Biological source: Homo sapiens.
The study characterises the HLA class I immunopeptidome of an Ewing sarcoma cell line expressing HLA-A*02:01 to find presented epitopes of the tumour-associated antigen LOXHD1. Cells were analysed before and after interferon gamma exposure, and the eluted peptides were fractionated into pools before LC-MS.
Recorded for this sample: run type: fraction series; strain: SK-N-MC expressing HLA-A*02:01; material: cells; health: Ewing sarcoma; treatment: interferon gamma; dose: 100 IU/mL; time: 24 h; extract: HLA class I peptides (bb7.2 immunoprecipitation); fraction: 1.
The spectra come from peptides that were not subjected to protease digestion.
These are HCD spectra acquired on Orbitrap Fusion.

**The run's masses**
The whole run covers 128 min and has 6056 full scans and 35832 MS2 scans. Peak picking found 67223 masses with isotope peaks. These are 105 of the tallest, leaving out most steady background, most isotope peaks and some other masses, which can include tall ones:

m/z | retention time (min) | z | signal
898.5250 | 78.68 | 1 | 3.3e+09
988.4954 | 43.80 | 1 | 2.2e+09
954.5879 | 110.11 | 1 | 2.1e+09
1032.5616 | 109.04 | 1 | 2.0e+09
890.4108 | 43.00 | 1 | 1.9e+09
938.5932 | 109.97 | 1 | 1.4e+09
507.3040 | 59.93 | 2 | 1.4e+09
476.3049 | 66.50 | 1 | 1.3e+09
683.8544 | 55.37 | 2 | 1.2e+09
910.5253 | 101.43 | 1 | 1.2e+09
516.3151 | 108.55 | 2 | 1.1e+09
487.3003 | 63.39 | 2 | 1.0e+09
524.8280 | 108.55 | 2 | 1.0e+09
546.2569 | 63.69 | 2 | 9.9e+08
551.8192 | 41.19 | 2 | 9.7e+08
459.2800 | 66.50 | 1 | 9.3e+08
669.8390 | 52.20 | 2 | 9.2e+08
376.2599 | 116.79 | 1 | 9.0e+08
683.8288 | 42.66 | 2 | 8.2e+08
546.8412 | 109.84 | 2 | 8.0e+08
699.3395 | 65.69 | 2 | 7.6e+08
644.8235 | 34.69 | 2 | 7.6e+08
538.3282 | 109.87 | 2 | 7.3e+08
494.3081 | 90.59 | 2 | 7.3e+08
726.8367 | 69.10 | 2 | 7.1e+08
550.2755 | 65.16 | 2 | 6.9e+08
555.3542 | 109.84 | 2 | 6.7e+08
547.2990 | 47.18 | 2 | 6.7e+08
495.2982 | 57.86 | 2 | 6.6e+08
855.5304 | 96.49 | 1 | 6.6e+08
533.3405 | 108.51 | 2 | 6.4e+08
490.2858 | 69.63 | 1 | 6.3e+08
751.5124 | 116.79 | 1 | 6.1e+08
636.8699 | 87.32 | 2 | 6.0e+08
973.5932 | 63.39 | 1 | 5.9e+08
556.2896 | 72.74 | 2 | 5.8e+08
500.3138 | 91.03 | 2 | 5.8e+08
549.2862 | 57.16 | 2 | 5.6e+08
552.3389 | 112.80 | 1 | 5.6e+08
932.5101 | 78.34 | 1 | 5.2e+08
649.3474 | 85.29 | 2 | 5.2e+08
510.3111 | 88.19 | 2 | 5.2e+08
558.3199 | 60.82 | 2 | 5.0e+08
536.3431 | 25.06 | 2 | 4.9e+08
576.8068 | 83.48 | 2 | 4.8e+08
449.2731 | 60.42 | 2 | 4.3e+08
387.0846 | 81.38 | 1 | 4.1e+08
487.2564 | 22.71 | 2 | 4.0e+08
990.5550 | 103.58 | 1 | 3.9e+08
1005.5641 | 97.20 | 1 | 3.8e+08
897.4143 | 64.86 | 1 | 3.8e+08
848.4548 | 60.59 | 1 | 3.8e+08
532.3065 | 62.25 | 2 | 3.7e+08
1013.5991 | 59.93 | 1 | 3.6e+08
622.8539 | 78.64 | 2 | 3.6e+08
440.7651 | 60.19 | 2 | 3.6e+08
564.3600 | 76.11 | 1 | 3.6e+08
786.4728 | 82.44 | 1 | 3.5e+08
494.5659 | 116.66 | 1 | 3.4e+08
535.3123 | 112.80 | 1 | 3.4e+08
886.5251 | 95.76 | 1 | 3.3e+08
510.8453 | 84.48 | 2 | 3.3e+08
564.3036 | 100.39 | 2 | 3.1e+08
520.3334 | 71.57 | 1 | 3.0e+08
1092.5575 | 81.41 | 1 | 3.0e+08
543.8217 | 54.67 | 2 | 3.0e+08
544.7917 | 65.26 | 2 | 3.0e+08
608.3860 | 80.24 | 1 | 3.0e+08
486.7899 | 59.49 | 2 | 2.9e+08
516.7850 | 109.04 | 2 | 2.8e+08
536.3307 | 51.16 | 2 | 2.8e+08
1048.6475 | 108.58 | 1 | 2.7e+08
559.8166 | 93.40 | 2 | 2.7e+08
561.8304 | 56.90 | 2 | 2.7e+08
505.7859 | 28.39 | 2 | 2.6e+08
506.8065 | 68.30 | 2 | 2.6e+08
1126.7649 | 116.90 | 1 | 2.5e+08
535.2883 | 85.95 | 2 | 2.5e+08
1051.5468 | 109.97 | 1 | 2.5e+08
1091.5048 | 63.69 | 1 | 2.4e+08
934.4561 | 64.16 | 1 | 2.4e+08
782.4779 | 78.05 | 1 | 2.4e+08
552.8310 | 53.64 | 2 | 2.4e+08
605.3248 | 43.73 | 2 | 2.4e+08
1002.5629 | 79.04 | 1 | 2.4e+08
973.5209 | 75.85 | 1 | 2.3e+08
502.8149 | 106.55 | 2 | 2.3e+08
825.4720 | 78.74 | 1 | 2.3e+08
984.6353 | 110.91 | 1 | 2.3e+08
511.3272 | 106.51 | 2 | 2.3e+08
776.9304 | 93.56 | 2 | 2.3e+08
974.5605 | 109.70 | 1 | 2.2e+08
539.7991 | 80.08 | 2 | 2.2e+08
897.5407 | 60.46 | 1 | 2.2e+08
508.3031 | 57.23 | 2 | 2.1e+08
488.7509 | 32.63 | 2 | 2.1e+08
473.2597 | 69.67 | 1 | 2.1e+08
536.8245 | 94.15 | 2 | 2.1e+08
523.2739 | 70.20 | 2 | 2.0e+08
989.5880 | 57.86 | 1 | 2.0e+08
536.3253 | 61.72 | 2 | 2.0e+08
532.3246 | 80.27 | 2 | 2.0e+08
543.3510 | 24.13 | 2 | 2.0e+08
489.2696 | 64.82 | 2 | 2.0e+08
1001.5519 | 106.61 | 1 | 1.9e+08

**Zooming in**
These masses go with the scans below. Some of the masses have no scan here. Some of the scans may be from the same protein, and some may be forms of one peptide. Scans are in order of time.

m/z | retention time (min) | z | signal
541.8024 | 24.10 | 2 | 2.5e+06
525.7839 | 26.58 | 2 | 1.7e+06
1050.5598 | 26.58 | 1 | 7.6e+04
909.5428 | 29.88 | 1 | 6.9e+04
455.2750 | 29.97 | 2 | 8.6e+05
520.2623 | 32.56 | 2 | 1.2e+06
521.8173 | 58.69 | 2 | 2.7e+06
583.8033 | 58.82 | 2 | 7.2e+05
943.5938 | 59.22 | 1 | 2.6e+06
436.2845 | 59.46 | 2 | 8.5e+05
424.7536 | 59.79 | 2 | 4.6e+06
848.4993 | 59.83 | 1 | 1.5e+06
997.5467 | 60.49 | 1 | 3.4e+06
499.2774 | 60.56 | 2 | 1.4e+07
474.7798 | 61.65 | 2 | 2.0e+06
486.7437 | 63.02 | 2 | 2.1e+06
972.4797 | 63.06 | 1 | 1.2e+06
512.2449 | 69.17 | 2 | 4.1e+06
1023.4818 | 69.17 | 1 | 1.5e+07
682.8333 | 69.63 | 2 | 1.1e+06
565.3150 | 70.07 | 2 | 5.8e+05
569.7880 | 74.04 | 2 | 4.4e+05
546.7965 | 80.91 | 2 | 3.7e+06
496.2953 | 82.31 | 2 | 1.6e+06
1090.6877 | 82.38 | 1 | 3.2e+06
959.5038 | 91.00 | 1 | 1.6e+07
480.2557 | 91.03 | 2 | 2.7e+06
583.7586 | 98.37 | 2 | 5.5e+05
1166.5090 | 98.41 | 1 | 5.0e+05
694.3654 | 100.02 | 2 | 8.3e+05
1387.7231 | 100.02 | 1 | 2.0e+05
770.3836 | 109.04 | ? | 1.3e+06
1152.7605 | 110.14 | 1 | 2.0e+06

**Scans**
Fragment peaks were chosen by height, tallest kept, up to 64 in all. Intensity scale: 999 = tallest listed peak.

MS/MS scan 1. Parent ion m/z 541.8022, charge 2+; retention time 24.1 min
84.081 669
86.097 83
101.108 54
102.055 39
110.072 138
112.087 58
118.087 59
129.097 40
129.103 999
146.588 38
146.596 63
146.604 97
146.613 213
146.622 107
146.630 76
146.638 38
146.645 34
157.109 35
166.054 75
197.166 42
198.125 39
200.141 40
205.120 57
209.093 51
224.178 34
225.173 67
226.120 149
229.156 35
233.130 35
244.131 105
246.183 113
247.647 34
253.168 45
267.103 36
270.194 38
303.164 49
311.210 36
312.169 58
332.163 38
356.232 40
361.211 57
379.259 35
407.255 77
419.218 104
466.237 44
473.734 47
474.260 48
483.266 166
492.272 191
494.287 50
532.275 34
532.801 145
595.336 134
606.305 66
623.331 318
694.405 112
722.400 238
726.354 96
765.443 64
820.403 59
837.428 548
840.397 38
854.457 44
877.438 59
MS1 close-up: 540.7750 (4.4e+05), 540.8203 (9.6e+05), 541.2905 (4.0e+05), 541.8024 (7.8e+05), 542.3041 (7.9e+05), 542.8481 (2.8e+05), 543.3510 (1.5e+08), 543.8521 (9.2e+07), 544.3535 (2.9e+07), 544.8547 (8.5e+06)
Likeliest peptide: RLHSEVDKV (confidence 99%)
Source protein: Phosphatidylinositol 3,4,5-trisphosphate 5-phosphatase 2 (INPPL1, O15357)
Assignments: K-NH3 immonium at 84.081; L/I immonium at 86.097; K immonium at 101.108; E immonium at 102.055; H immonium at 110.072; R-NH3 immonium at 112.087; y1 at 118.087; y2-NH3 at 229.156; y2 at 246.183; b4^2+ at 247.647; b2-NH3 at 253.168; b2 at 270.194; b5-H2O^2+ at 303.164; b5^2+ at 312.169; y3 at 361.211; a3 at 379.259; b3 at 407.255; b7^2+ at 419.218; b8-H2O^2+ at 474.260; b8^2+ at 483.266; b4 at 494.287; precursor-H2O^2+ at 532.801; a5 at 595.336; b5-NH3 at 606.305; b5 at 623.331; a6 at 694.405; b6 at 722.400; b7-NH3 at 820.403; b7 at 837.428
Probably co-isolated: KLNPYAKTM(ox) [z=2] - y1 at 166.054; y2 at 267.103; b3 at 356.232; y4 at 466.237; y6 at 726.354; y7 at 840.397

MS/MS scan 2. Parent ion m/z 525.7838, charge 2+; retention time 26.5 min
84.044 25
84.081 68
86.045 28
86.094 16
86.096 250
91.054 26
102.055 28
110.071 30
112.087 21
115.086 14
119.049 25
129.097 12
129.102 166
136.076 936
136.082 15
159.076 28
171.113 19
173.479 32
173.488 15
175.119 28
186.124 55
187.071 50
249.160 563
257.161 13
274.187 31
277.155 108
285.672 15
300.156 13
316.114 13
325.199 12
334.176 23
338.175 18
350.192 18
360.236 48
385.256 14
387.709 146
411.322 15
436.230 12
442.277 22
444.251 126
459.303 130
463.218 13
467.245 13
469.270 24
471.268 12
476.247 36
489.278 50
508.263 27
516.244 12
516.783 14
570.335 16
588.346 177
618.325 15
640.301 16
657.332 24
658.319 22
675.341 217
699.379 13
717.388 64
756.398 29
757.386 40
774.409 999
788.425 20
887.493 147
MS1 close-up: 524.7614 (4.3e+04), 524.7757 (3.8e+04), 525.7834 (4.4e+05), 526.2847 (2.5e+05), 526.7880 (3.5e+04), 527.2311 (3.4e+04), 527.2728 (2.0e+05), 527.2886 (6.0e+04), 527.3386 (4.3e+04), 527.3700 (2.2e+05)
Likeliest peptide: YLGEEGKRV (confidence 99%)
Source protein: N-terminal Xaa-Pro-Lys N-methyltransferase 1 (NTMT1, Q9BV86)
Assignments: E-H2O immonium at 84.044; K-NH3 immonium at 84.081; L/I immonium at 86.096; E immonium at 102.055; R-NH3 immonium at 112.087; Y immonium at 136.076; int GE-CO at 159.076; int LG at 171.113; int GK at 186.124; int GE at 187.071; a2 at 249.160; y2-NH3 at 257.161; y2 at 274.187; b2 at 277.155; y5-H2O^2+ at 285.672; int LGE at 300.156; int GEE at 316.114; b3 at 334.176; y6-H2O^2+ at 350.192; y3-NH3 at 385.256; y7^2+ at 387.709; y4-NH3 at 442.277; y8^2+ at 444.251; y4 at 459.303; b4 at 463.218; b8^2+ at 467.245; int EGKR at 471.268; y5-H2O at 570.335; y5 at 588.346; y6-H2O at 699.379; y6 at 717.388; y7-H2O at 756.398; y7-NH3 at 757.386; y7 at 774.409; y8 at 887.493

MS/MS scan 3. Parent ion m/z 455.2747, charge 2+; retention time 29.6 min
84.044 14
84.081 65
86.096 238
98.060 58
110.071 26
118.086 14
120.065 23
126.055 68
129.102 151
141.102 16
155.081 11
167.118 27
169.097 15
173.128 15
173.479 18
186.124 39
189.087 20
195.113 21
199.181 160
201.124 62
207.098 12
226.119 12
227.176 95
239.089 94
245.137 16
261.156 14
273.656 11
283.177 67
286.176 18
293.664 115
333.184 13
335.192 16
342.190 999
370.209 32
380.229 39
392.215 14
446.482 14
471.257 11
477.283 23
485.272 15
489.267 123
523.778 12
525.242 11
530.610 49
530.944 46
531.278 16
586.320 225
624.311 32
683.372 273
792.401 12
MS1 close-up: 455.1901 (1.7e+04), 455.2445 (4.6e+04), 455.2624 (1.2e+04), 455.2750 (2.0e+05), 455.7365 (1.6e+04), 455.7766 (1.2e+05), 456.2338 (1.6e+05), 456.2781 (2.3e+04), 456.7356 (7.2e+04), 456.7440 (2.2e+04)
Likeliest peptide: LLPPPGKST (confidence 99%)
Source protein: Cell cycle and apoptosis regulator protein 2 (CCAR2, Q8N163)
Assignments: K-NH3 immonium at 84.081; L/I immonium at 86.096; y1 at 120.065; int PG at 155.081; int PP-CO at 167.118; int GK at 186.124; y2-H2O at 189.087; int PP at 195.113; a2 at 199.181; y2 at 207.098; b2 at 227.176; y5^2+ at 245.137; int PGK at 283.177; y6^2+ at 293.664; y7-H2O^2+ at 333.184; y3 at 335.192; y7^2+ at 342.190; int PGKS at 370.209; int PPGK at 380.229; y4 at 392.215; y5-H2O at 471.257; int PPPGK at 477.283; y5 at 489.267; y6 at 586.320; y7 at 683.372

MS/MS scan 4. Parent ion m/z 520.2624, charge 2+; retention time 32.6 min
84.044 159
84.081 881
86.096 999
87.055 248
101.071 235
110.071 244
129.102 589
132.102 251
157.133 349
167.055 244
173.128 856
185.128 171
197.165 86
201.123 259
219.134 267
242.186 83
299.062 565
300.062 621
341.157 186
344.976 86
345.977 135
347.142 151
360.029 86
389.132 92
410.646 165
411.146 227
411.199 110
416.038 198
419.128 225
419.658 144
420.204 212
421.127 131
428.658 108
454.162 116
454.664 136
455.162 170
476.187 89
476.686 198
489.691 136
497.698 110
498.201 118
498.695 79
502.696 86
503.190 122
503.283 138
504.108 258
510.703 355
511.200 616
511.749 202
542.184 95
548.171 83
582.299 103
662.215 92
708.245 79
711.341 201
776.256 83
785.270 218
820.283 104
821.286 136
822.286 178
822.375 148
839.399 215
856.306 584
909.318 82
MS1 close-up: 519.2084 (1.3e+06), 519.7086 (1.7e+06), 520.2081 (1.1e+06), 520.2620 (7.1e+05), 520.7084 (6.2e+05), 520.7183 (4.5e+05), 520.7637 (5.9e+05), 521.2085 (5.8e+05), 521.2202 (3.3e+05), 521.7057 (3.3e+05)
Likeliest peptide: SLQELQHNA (confidence 99%)
Source protein: Proline and serine-rich protein 1 (PROSER1, Q86XN7)
Assignments: E-H2O immonium at 84.044; L/I immonium at 86.096; N immonium at 87.055; Q immonium at 101.071; H immonium at 110.071; a2 at 173.128; b2 at 201.123; y3 at 341.157; y7-H2O^2+ at 411.199; y7^2+ at 420.204; precursor-NH3^2+ at 511.749; y5 at 582.299; y6 at 711.341; y7-NH3 at 822.375; y7 at 839.399

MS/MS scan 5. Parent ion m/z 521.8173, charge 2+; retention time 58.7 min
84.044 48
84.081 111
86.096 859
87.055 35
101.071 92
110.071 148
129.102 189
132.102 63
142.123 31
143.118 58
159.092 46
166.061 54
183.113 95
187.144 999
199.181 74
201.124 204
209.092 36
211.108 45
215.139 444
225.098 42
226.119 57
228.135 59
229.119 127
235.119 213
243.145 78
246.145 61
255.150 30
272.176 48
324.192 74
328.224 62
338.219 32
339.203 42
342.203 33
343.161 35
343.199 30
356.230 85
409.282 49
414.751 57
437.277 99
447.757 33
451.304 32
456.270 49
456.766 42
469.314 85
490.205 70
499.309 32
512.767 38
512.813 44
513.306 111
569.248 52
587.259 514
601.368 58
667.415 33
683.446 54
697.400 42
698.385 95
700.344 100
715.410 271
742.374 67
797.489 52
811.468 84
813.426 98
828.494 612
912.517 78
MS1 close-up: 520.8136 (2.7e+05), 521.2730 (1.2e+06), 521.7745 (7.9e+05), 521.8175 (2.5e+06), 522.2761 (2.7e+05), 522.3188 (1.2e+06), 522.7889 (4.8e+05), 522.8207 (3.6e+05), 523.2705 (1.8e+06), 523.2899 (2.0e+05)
Likeliest peptide: TLINKINNL (confidence 99%)
Source protein: Protein YAE1 homolog (YAE1, Q9NRH1)
Assignments: K-NH3 immonium at 84.081; L/I immonium at 86.096; N immonium at 87.055; y1 at 132.102; a2 at 187.144; b2 at 215.139; y2-H2O at 228.135; y2-NH3 at 229.119; int NK at 243.145; y2 at 246.145; b3 at 328.224; y3-NH3 at 343.161; int INK at 356.230; y7^2+ at 414.751; b8-NH3^2+ at 447.757; b8^2+ at 456.270; int LINK at 469.314; precursor-H2O^2+ at 512.813; precursor-NH3^2+ at 513.306; y5 at 601.368; b6 at 683.446; y6-NH3 at 698.385; y6 at 715.410; b7 at 797.489; y7-NH3 at 811.468; y7 at 828.494

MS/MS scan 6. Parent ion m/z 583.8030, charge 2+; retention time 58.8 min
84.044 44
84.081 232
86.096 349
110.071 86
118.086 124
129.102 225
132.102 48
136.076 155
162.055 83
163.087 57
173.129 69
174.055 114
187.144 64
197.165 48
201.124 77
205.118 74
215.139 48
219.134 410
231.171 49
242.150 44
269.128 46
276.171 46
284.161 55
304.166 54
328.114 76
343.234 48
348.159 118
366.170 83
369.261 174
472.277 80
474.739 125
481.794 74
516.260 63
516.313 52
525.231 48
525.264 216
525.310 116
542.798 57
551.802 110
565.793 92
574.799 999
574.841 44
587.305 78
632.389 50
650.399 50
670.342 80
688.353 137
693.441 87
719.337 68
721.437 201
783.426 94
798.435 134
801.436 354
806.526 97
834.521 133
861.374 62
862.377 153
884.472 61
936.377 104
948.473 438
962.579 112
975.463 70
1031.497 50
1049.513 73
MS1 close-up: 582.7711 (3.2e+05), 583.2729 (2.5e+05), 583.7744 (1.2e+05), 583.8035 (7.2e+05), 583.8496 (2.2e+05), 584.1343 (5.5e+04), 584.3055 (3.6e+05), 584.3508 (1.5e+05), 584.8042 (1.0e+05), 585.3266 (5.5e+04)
Likeliest peptide: KTIEDTLM(ox)TV (confidence 99%)
Source protein: Arfaptin-1 (ARFIP1, P53367)
Assignments: E-H2O immonium at 84.044; K-NH3 immonium at 84.081; L/I immonium at 86.096; y1 at 118.086; int TI-CO at 187.144; y2-H2O at 201.124; int TI at 215.139; y2 at 219.134; b3 at 343.234; y3-H2O at 348.159; y3 at 366.170; b4 at 472.277; b8^2+ at 474.739; b9-H2O^2+ at 516.260; b9^2+ at 525.264; precursor-CH4SO^2+ at 551.802; precursor-H2O^2+ at 574.799; b5 at 587.305; b6-H2O at 670.342; b6 at 688.353; b7-H2O at 783.426; b7 at 801.436; b8-CH4SO at 884.472; b8 at 948.473; b9 at 1049.513
Probably co-isolated: RVLPPSALQSV [z=2] - y2 at 205.118; b3 at 369.261; b6 at 650.399; b7 at 721.437; y8 at 798.435; b8 at 834.521; b9 at 962.579

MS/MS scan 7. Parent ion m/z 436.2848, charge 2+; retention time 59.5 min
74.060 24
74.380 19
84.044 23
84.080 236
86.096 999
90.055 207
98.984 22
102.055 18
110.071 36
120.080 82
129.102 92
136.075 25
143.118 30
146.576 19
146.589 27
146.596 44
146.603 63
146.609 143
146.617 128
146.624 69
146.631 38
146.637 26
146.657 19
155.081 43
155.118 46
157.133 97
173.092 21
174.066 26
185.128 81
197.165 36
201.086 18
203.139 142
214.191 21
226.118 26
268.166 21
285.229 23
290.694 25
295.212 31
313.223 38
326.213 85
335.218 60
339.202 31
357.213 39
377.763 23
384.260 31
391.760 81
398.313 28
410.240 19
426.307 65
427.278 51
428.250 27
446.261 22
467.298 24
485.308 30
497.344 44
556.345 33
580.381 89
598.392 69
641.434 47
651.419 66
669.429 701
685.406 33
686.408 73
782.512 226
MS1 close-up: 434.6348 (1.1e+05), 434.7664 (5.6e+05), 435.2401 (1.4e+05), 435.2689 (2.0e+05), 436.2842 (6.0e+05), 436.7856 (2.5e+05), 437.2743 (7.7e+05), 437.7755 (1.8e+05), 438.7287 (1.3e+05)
Likeliest peptide: KLAIATALA (confidence 99%)
Source protein: Xylosyltransferase 2 (XYLT2, Q9H1B5)
Assignments: T immonium at 74.060; K-NH3 immonium at 84.080; L/I immonium at 86.096; y1 at 90.055; int AT-H2O at 155.081; int AT at 173.092; y2-H2O at 185.128; y2 at 203.139; a2 at 214.191; a3 at 285.229; b6-H2O^2+ at 290.694; b3-H2O at 295.212; b3 at 313.223; b7-H2O^2+ at 326.213; b7^2+ at 335.218; y4-H2O at 357.213; b8^2+ at 391.760; a4 at 398.313; b4 at 426.307; precursor-H2O^2+ at 427.278; y5-H2O at 428.250; y5 at 446.261; b5 at 497.344; b6-H2O at 580.381; b6 at 598.392; a7 at 641.434; b7-H2O at 651.419; b7 at 669.429; b8 at 782.512

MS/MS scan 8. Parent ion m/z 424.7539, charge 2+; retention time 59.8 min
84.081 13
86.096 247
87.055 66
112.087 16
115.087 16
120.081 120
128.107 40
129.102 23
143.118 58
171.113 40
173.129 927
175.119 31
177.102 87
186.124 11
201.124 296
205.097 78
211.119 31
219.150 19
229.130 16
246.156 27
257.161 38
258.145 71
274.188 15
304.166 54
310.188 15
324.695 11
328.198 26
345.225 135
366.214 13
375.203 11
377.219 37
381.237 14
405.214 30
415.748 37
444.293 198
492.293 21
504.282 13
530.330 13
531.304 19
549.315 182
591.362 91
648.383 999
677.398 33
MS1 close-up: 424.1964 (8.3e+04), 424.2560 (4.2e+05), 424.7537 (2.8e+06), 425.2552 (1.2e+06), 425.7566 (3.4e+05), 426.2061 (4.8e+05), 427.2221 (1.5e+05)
Likeliest peptide: SLGFVARV (confidence 99%)
Source protein: TBC1 domain family member 4 (TBC1D4, O60343)
Assignments: L/I immonium at 86.096; R-NH3 immonium at 112.087; F immonium at 120.081; int LG-CO at 143.118; int LG at 171.113; a2 at 173.129; int GF-CO at 177.102; b2 at 201.124; int GF at 205.097; y2-NH3 at 257.161; b3 at 258.145; y2 at 274.188; int GFV at 304.166; y6^2+ at 324.695; y3-NH3 at 328.198; y3 at 345.225; b7^2+ at 366.214; int GFVA at 375.203; a4 at 377.219; y7^2+ at 381.237; b4 at 405.214; precursor-H2O^2+ at 415.748; y4 at 444.293; b5 at 504.282; y5 at 591.362; y6 at 648.383

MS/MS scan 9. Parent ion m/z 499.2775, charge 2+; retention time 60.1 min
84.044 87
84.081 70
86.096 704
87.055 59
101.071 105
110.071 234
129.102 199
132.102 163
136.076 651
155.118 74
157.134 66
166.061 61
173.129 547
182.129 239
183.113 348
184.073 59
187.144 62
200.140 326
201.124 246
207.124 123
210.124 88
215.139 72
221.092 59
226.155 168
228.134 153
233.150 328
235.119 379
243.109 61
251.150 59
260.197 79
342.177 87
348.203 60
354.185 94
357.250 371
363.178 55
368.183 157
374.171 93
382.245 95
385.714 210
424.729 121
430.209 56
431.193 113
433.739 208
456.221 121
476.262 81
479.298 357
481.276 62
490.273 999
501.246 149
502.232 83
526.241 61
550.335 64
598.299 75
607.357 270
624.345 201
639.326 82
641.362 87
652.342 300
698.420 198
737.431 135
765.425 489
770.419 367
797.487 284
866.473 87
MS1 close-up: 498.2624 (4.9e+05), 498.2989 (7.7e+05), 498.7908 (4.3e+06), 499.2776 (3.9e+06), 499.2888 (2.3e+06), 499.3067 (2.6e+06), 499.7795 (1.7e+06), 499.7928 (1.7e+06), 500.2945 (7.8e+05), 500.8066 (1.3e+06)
Likeliest peptide: QVYGAPHLL (confidence 99%)
Source protein: Mortality factor 4-like protein 1 (MORF4L1, Q9UBU8) (or a close relative)
Assignments: Q-NH3 immonium at 84.044; L/I immonium at 86.096; a1 at 101.071; H immonium at 110.071; y1 at 132.102; Y immonium at 136.076; a2 at 200.140; int PH-CO at 207.124; b2-H2O at 210.124; int YG at 221.092; b2 at 228.134; int PH at 235.119; int HL at 251.150; int PHL at 348.203; int GAPH at 363.178; b7-H2O^2+ at 368.183; b3-NH3 at 374.171; y3 at 382.245; y7^2+ at 385.714; b8-H2O^2+ at 424.729; b4-H2O at 430.209; b4-NH3 at 431.193; y4 at 479.298; precursor-H2O^2+ at 490.273; b5-H2O at 501.246; b5-NH3 at 502.232; y5 at 550.335; b6-H2O at 598.299; y6 at 607.357; y7 at 770.419
Probably co-isolated: SLVNQVPKI [z=2] - b2 at 201.124; y2 at 260.197; y3 at 357.250; b6 at 641.362; y6 at 698.420; y7 at 797.487

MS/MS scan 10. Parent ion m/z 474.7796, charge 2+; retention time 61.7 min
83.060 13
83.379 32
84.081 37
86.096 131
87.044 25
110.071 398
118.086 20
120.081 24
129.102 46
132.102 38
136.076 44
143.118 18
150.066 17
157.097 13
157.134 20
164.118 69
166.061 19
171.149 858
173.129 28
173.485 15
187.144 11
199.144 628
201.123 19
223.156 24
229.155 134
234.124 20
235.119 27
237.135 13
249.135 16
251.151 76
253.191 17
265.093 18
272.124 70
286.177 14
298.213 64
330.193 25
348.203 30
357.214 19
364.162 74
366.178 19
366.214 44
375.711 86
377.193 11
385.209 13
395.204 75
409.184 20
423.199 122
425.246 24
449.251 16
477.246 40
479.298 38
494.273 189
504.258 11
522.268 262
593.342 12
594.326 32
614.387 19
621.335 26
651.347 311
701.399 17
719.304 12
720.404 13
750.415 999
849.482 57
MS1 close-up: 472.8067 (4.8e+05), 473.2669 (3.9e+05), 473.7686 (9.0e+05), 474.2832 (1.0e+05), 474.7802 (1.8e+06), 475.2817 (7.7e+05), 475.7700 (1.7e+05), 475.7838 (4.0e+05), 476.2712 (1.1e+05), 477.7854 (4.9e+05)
Likeliest peptide: VVVGDLHPL (confidence 99%)
Source protein: Ribosome biogenesis protein SLX9 homolog (SLX9, Q9NSI2)
Assignments: L/I immonium at 86.096; H immonium at 110.071; int VG-CO at 129.102; y1 at 132.102; int VG at 157.097; a2 at 171.149; b2 at 199.144; int LH-CO at 223.156; y2 at 229.155; int HP at 235.119; int LH at 251.151; int VGD at 272.124; b3 at 298.213; y3-H2O at 348.203; int DLH at 366.178; y3 at 366.214; y7^2+ at 375.711; int VGDL at 385.209; int GDLH at 423.199; y8^2+ at 425.246; y4 at 479.298; y5 at 594.326; y6 at 651.347; b7 at 720.404; y7 at 750.415; y8 at 849.482

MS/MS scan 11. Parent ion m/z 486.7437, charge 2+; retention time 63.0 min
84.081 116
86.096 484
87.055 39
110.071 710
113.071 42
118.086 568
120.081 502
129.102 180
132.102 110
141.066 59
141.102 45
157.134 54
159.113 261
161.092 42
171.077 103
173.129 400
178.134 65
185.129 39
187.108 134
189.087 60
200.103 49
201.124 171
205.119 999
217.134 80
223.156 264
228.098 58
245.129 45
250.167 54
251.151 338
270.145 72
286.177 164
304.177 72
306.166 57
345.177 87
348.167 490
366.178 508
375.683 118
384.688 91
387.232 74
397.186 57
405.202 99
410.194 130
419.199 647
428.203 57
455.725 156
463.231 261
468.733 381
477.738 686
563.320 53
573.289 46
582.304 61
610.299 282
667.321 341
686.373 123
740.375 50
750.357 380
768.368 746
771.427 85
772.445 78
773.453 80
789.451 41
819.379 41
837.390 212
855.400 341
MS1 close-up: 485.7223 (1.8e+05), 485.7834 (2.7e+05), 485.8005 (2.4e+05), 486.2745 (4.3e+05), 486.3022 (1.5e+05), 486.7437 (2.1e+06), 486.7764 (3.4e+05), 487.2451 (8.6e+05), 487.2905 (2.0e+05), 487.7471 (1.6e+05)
Likeliest peptide: HLDPFGTSV (confidence 99%)
Source protein: tRNA (guanine(27)-N(2))-dimethyltransferase (TRMT1L, Q7Z2T5)
Assignments: L/I immonium at 86.096; H immonium at 110.071; y1 at 118.086; F immonium at 120.081; int TS-CO at 161.092; int TS-H2O at 171.077; y2-H2O at 187.108; int TS at 189.087; y2 at 205.119; int PF-CO at 217.134; a2 at 223.156; int PF at 245.129; b2 at 251.151; y3 at 306.166; y4-H2O at 345.177; b3-H2O at 348.167; b3 at 366.178; b7-H2O^2+ at 375.683; b7^2+ at 384.688; b8-H2O^2+ at 419.199; b8^2+ at 428.203; b4 at 463.231; precursor-H2O^2+ at 477.738; a5 at 582.304; b5 at 610.299; b6 at 667.321; a7 at 740.375; b7-H2O at 750.357; b7 at 768.368; b8-H2O at 837.390; b8 at 855.400

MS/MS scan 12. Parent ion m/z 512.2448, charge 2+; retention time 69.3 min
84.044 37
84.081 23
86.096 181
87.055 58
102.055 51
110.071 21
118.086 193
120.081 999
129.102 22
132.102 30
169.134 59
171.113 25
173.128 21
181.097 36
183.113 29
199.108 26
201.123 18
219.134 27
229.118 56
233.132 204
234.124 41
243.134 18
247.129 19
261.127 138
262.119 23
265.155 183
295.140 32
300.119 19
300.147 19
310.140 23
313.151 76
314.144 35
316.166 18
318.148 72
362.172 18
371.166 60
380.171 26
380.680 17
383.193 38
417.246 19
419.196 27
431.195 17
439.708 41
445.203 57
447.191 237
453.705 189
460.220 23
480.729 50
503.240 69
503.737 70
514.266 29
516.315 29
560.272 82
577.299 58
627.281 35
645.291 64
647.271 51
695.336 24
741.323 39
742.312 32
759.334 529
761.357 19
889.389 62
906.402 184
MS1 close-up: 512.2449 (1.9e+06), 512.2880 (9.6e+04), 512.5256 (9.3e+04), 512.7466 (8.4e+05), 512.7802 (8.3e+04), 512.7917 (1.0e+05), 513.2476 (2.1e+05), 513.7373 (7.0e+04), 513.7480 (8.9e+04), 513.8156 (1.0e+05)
Likeliest peptide: M(ox)IGEPTNFV (confidence 99%)
Source protein: CDC42 small effector protein 2 (CDC42SE2, Q9NRR3)
Assignments: E-H2O immonium at 84.044; L/I immonium at 86.096; N immonium at 87.055; E immonium at 102.055; y1 at 118.086; F immonium at 120.081; int IG at 171.113; int PT-H2O at 181.097; int PT at 199.108; a2 at 233.132; int NF-CO at 234.124; b2 at 261.127; int NF at 262.119; y2 at 265.155; int PTN-H2O at 295.140; int PTN at 313.151; b3 at 318.148; y3-NH3 at 362.172; b4-CH4SO at 383.193; a4 at 419.196; b4 at 447.191; int PTNF at 460.220; precursor-H2O^2+ at 503.240; precursor-H2O^2+ 13C at 503.737; y5-NH3 at 560.272; y5 at 577.299; b6-H2O at 627.281; b6 at 645.291; b7-CH4SO at 695.336; b7-H2O at 741.323; b7-NH3 at 742.312; b7 at 759.334; b8 at 906.402

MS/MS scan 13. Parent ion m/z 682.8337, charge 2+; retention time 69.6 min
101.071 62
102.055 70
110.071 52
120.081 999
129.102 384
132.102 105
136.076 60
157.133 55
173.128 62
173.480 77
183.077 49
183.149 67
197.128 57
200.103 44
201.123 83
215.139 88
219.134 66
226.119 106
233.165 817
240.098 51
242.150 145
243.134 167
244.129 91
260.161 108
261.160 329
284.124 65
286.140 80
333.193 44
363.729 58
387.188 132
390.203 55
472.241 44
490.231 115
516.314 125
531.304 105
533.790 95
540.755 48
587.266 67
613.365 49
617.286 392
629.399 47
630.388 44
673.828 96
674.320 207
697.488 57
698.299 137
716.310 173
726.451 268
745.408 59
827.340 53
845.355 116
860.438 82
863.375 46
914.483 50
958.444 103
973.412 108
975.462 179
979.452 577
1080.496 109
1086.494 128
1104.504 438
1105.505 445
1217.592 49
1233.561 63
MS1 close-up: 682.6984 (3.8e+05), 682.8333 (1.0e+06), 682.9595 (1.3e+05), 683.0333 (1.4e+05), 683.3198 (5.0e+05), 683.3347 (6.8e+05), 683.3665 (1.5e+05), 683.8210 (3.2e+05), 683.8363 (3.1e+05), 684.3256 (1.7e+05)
Likeliest peptide: FLEDDDKLEQI (confidence 99%)
Source protein: Tryptophan--tRNA ligase, cytoplasmic (WARS1, P23381)
Assignments: Q immonium at 101.071; E immonium at 102.055; F immonium at 120.081; y1 at 132.102; a2 at 233.165; y2-H2O at 242.150; y2-NH3 at 243.134; int DK at 244.129; y2 at 260.161; b2 at 261.160; b3 at 390.203; int DDKL at 472.241; b10^2+ at 617.286; y5 at 630.388; precursor-H2O^2+ at 673.828; precursor-NH3^2+ at 674.320; y6 at 745.408; y7 at 860.438; b7 at 863.375; b8-H2O at 958.444; y8 at 975.462; y9-H2O at 1086.494; y9 at 1104.504; b9 at 1105.505; y10 at 1217.592; b10 at 1233.561

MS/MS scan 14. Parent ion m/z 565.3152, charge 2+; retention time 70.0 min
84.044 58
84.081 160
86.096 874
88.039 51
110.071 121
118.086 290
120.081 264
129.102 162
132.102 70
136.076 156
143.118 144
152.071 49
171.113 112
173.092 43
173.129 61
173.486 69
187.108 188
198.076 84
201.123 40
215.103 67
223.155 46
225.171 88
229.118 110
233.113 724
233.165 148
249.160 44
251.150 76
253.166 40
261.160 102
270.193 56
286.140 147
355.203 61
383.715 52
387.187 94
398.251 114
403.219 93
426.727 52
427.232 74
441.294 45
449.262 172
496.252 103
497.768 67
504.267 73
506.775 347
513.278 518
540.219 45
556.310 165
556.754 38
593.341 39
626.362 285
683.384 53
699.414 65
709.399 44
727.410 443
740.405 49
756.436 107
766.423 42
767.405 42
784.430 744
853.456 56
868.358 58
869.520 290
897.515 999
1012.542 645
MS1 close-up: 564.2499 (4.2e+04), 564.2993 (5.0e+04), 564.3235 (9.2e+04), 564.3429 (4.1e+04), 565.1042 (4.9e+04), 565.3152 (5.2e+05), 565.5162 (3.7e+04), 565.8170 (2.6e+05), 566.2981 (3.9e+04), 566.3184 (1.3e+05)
Likeliest peptide: RIQDLTGLDV (confidence 99%)
Source protein: Prolyl 4-hydroxylase subunit alpha-1 (P4HA1, P13674)
Assignments: Q-NH3 immonium at 84.044; L/I immonium at 86.096; D immonium at 88.039; y1 at 118.086; int GL-CO at 143.118; int GL at 171.113; int DL-CO at 201.123; y2-H2O at 215.103; int DL at 229.118; y2 at 233.113; b2-NH3 at 253.166; b2 at 270.193; int GLD at 286.140; b6-H2O^2+ at 355.203; b7-H2O^2+ at 383.715; int DLTG at 387.187; b3 at 398.251; y4 at 403.219; b8^2+ at 449.262; b4-NH3 at 496.252; b9-H2O^2+ at 497.768; y5 at 504.267; b9^2+ at 506.775; b4 at 513.278; precursor-H2O^2+ at 556.310; b5 at 626.362; a6 at 699.414; b6-H2O at 709.399; b6 at 727.410; a7 at 756.436; b7-H2O at 766.423; b7-NH3 at 767.405; b7 at 784.430; a8 at 869.520; b8 at 897.515; b9 at 1012.542

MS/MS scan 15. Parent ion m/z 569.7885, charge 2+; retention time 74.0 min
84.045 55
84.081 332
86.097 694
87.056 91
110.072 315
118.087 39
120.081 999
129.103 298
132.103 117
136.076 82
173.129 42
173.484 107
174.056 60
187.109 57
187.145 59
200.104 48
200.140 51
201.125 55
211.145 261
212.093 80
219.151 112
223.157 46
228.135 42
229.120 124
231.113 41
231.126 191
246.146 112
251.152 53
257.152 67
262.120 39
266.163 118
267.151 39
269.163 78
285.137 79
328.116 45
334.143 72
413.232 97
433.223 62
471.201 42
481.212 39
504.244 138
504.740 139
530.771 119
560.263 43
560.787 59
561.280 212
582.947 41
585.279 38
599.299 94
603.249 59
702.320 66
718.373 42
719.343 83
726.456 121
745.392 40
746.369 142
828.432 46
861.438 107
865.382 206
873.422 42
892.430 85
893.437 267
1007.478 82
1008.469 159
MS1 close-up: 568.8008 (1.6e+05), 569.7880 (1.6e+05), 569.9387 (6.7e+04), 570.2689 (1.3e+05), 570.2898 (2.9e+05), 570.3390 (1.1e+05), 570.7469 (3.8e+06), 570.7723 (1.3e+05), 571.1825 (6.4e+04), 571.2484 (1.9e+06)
Likeliest peptide: KHFGEFFNL (confidence 99%)
Source protein: Interferon-induced GTP-binding protein Mx2 (MX2, P20592)
Assignments: E-H2O immonium at 84.045; K-NH3 immonium at 84.081; L/I immonium at 86.097; N immonium at 87.056; H immonium at 110.072; F immonium at 120.081; y1 at 132.103; y2-H2O at 228.135; y2-NH3 at 229.120; y2 at 246.146; int FN at 262.120; b2 at 266.163; int HF at 285.137; int FGE at 334.143; b3 at 413.232; int HFGE at 471.201; int FGEF at 481.212; b8^2+ at 504.244; precursor-H2O^2+ at 560.787; precursor-NH3^2+ at 561.280; b5 at 599.299; a6 at 718.373; b6 at 746.369; y7 at 873.422; b7 at 893.437; b8 at 1007.478

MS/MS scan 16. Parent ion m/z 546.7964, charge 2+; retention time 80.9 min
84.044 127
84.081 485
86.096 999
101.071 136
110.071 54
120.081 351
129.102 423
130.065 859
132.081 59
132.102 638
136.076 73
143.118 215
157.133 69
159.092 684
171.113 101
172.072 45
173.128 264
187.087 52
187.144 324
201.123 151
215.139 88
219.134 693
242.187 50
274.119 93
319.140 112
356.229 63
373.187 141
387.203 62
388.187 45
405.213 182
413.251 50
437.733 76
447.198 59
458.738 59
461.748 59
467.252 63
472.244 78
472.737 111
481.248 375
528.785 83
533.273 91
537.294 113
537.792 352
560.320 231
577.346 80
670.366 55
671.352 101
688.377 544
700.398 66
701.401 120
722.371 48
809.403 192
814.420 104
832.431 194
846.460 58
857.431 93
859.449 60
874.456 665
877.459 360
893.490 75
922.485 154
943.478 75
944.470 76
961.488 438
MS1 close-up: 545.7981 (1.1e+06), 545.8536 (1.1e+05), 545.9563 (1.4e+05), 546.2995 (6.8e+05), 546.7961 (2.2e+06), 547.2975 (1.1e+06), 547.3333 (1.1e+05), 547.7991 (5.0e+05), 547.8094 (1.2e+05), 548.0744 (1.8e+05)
Likeliest peptide: KLNGFQWSL (confidence 99%)
Source protein: Condensin-2 complex subunit D3 (NCAPD3, P42695)
Assignments: Q-NH3 immonium at 84.044; K-NH3 immonium at 84.081; L/I immonium at 86.096; Q immonium at 101.071; F immonium at 120.081; y1 at 132.102; W immonium at 159.092; int NG at 172.072; y2-H2O at 201.123; y2 at 219.134; b2 at 242.187; int WS at 274.119; int NGF at 319.140; b3 at 356.229; y3-H2O at 387.203; y3 at 405.213; b4 at 413.251; b7^2+ at 437.733; int NGFQ at 447.198; b8-H2O^2+ at 472.244; b8-NH3^2+ at 472.737; b8^2+ at 481.248; y4 at 533.273; precursor-H2O^2+ at 537.792; b5 at 560.320; b6-H2O at 670.366; b6-NH3 at 671.352; b6 at 688.377; a7 at 846.460; b7-NH3 at 857.431; b7 at 874.456; b8-H2O at 943.478; b8-NH3 at 944.470; b8 at 961.488

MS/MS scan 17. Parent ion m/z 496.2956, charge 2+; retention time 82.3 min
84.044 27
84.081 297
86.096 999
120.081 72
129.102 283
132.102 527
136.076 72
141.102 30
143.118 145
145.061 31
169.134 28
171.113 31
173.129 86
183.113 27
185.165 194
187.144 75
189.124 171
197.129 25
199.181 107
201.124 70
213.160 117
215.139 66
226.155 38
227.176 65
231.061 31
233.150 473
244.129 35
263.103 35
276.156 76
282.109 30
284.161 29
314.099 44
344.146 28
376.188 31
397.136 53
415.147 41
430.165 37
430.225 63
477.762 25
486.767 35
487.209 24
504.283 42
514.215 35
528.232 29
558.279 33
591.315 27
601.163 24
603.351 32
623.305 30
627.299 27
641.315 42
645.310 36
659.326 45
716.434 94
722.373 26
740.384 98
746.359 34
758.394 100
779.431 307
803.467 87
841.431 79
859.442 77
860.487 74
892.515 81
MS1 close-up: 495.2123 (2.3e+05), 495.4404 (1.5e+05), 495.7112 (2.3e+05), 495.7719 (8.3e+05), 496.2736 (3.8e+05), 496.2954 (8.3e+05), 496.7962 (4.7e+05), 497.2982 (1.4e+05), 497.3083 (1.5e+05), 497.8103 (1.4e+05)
Likeliest peptide: VLKDFLSGI (confidence 99%)
Source protein: Phosphatidylinositol 3,4,5-trisphosphate 5-phosphatase 2 (INPPL1, O15357)
Assignments: K-NH3 immonium at 84.081; L/I immonium at 86.096; F immonium at 120.081; y1 at 132.102; int SG at 145.061; y2-H2O at 171.113; int LS-CO at 173.129; int LS-H2O at 183.113; a2 at 185.165; y2 at 189.124; int LS at 201.124; b2 at 213.160; int KD at 244.129; int DF at 263.103; y3 at 276.156; int DFL at 376.188; int LKDF at 504.283; b5 at 603.351; b6 at 716.434; y7 at 779.431; b7 at 803.467; b8 at 860.487; y8 at 892.515

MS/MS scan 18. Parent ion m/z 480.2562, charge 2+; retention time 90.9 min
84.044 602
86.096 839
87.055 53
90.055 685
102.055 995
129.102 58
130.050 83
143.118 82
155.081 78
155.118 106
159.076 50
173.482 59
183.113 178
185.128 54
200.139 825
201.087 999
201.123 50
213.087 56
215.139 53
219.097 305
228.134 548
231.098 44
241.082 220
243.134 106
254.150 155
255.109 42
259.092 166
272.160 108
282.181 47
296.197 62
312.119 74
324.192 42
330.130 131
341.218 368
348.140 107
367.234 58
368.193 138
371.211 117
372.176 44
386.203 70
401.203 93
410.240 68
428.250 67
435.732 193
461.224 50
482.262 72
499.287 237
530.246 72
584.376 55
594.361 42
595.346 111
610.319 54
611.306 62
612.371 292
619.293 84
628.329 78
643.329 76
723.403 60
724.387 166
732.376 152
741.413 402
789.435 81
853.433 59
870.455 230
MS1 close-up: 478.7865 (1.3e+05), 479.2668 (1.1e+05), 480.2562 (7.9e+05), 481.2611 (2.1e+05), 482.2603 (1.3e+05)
Likeliest peptide: NLISALEEA (confidence 99%)
Source protein: Trifunctional purine biosynthetic protein adenosine-3 (GART, P22102)
Assignments: E-H2O immonium at 84.044; L/I immonium at 86.096; a1 at 87.055; y1 at 90.055; E immonium at 102.055; int SA at 159.076; int IS-H2O at 183.113; int AL at 185.128; a2 at 200.139; y2-H2O at 201.087; int IS at 201.123; int LE-CO at 215.139; y2 at 219.097; b2 at 228.134; int EE-CO at 231.098; int EE-H2O at 241.082; int LE at 243.134; int ISA-H2O at 254.150; int EE at 259.092; int ISA at 272.160; b3-NH3 at 324.192; y3-H2O at 330.130; b3 at 341.218; y3 at 348.140; int LEE at 372.176; int SALE at 401.203; b4-H2O at 410.240; b4 at 428.250; y4 at 461.224; b5-NH3 at 482.262; b5 at 499.287; a6 at 584.376; b6-H2O at 594.361; b6-NH3 at 595.346; b6 at 612.371; y6 at 619.293; b7-H2O at 723.403; b7-NH3 at 724.387; y7 at 732.376; b7 at 741.413; b8-NH3 at 853.433; b8 at 870.455

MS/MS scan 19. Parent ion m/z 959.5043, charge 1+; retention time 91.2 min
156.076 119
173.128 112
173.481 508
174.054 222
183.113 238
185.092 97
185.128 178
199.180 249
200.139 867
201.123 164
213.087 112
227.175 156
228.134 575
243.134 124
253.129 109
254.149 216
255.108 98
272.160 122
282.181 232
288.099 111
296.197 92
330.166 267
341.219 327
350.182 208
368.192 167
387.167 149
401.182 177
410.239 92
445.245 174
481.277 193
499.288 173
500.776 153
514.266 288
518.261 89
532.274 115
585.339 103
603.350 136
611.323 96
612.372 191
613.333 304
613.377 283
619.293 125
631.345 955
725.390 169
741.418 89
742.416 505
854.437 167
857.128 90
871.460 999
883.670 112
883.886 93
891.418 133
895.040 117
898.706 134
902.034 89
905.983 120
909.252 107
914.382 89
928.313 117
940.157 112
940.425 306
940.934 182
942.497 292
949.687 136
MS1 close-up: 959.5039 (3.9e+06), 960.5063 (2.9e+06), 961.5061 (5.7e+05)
Same neutral mass as scan 18, at another charge and at about the same time. Recurring here: that scan's b2, b3, b5, b6, b7 and y6.
Likeliest peptide: NLISALEEA (confidence 99%)
Source protein: Trifunctional purine biosynthetic protein adenosine-3 (GART, P22102)
Assignments: a2 at 200.139; b2 at 228.134; int ISA-H2O at 254.149; int ISA at 272.160; b3 at 341.219; b4-H2O at 410.239; b5-H2O at 481.277; b5 at 499.288; b6 at 612.372; y6 at 619.293; b7 at 741.418

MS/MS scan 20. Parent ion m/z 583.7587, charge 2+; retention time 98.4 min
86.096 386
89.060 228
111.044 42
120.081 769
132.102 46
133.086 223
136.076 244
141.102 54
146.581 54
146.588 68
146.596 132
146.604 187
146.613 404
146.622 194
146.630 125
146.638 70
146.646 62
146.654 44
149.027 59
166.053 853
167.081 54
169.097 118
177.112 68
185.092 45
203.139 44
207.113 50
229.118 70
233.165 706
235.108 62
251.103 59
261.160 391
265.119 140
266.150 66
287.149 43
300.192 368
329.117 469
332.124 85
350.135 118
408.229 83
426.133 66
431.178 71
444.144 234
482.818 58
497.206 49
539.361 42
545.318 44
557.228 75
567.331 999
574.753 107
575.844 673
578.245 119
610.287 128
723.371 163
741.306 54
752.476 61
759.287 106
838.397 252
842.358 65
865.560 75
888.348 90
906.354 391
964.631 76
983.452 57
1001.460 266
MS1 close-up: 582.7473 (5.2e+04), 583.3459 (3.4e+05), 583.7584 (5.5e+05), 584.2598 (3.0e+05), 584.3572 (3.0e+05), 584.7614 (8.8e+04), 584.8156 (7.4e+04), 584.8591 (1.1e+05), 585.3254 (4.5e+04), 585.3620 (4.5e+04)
Likeliest peptide: FIFSDLDYM(ox) (confidence 99%)
Source protein: Tryptophan--tRNA ligase, cytoplasmic (WARS1, P23381)
Assignments: L/I immonium at 86.096; F immonium at 120.081; Y immonium at 136.076; y1 at 166.053; int FS-CO at 207.113; int DL at 229.118; a2 at 233.165; int FS at 235.108; b2 at 261.160; y2-CH4SO at 265.119; y2 at 329.117; int FSD-H2O at 332.124; int FSD at 350.135; b3 at 408.229; y3-H2O at 426.133; int SDLD at 431.178; y3 at 444.144; y4 at 557.228; precursor-H2O^2+ at 574.753; b5 at 610.287; b6 at 723.371; y6 at 759.287; b7 at 838.397; y7-CH4SO at 842.358; y7-H2O at 888.348; y7 at 906.354; b8-H2O at 983.452; b8 at 1001.460

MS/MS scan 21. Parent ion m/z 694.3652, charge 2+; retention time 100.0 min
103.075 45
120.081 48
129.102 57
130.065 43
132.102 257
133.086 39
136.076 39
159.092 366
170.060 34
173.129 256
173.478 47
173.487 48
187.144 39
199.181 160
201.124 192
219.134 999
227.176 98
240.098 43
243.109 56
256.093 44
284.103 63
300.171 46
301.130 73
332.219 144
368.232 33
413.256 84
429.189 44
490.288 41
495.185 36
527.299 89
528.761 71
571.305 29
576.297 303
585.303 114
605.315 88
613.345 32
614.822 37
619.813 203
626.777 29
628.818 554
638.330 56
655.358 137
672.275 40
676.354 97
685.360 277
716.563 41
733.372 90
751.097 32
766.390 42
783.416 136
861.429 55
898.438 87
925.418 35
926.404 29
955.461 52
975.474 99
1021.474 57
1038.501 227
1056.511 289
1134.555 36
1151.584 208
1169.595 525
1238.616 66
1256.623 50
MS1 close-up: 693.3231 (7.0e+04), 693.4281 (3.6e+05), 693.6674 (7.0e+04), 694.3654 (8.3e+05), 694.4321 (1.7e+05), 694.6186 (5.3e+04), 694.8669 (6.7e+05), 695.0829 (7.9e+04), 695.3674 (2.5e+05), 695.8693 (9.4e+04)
Likeliest peptide: LLWNQQDGTLSL (confidence 99%)
Source protein: ER membrane protein complex subunit 10 (EMC10, Q5UCC4)
Assignments: y1 at 132.102; W immonium at 159.092; a2 at 199.181; y2-H2O at 201.124; y2 at 219.134; b2 at 227.176; int NQ at 243.109; int LW at 300.171; int WN at 301.130; y3 at 332.219; b3 at 413.256; int WNQ at 429.189; y5 at 490.288; b4 at 527.299; y6 at 605.315; b5-NH3 at 638.330; b5 at 655.358; precursor-H2O^2+ at 685.360; y7 at 733.372; b6-NH3 at 766.390; b6 at 783.416; y8 at 861.429; b7 at 898.438; b8 at 955.461; y9 at 975.474; b9-H2O at 1038.501; b9 at 1056.511; b10-H2O at 1151.584; b10 at 1169.595; b11-H2O at 1238.616; b11 at 1256.623

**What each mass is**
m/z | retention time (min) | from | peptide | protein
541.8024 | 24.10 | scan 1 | RLHSEVDKV | INPPL1
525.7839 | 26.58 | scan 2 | YLGEEGKRV | NTMT1
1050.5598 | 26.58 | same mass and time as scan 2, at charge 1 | YLGEEGKRV | NTMT1
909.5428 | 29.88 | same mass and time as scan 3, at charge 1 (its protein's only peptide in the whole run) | LLPPPGKST | CCAR2 (rests on one peptide)
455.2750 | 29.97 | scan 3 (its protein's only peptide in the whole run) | LLPPPGKST | CCAR2 (rests on one peptide)
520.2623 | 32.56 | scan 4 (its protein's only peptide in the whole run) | SLQELQHNA | PROSER1 (rests on one peptide)
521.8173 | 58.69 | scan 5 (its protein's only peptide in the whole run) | TLINKINNL | YAE1 (rests on one peptide)
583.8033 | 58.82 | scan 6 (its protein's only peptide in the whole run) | KTIEDTLM(ox)TV | ARFIP1 (rests on one peptide)
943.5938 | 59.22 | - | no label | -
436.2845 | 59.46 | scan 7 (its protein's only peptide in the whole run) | KLAIATALA | XYLT2 (rests on one peptide)
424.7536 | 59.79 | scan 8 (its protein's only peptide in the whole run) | SLGFVARV | TBC1D4 (rests on one peptide)
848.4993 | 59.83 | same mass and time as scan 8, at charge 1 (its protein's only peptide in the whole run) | SLGFVARV | TBC1D4 (rests on one peptide)
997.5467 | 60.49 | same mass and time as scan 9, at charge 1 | QVYGAPHLL | MORF4L1 (or a close relative)
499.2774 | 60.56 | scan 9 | QVYGAPHLL | MORF4L1 (or a close relative)
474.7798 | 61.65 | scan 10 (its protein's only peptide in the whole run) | VVVGDLHPL | SLX9 (rests on one peptide)
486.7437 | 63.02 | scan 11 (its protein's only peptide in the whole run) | HLDPFGTSV | TRMT1L (rests on one peptide)
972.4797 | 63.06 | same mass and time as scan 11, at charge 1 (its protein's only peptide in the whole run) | HLDPFGTSV | TRMT1L (rests on one peptide)
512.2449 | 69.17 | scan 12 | M(ox)IGEPTNFV | CDC42SE2
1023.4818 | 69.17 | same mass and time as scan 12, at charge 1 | M(ox)IGEPTNFV | CDC42SE2
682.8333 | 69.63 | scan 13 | FLEDDDKLEQI | WARS1
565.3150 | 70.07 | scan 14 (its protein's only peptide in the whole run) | RIQDLTGLDV | P4HA1 (rests on one peptide)
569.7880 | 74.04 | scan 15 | KHFGEFFNL | MX2
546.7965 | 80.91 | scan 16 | KLNGFQWSL | NCAPD3
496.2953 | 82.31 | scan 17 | VLKDFLSGI | INPPL1
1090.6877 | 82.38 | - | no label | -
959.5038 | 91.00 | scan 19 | NLISALEEA | GART
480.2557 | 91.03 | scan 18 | NLISALEEA | GART
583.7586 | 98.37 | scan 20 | FIFSDLDYM(ox) | WARS1
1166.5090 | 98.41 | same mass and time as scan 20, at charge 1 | FIFSDLDYM(ox) | WARS1
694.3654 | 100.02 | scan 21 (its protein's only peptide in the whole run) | LLWNQQDGTLSL | EMC10 (rests on one peptide)
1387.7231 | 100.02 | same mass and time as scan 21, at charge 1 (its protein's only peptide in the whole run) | LLWNQQDGTLSL | EMC10 (rests on one peptide)
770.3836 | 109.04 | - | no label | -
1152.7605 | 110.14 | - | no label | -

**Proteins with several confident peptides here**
- Scans 1 and 17: 2 peptides of Phosphatidylinositol 3,4,5-trisphosphate 5-phosphatase 2 (INPPL1, O15357). These scans cover residues 217-225 and 270-278 of its 1258 residues.
- Scans 13 and 20: 2 peptides of Tryptophan--tRNA ligase, cytoplasmic (WARS1, P23381). These scans cover residues 233-241 and 406-416 of its 471 residues.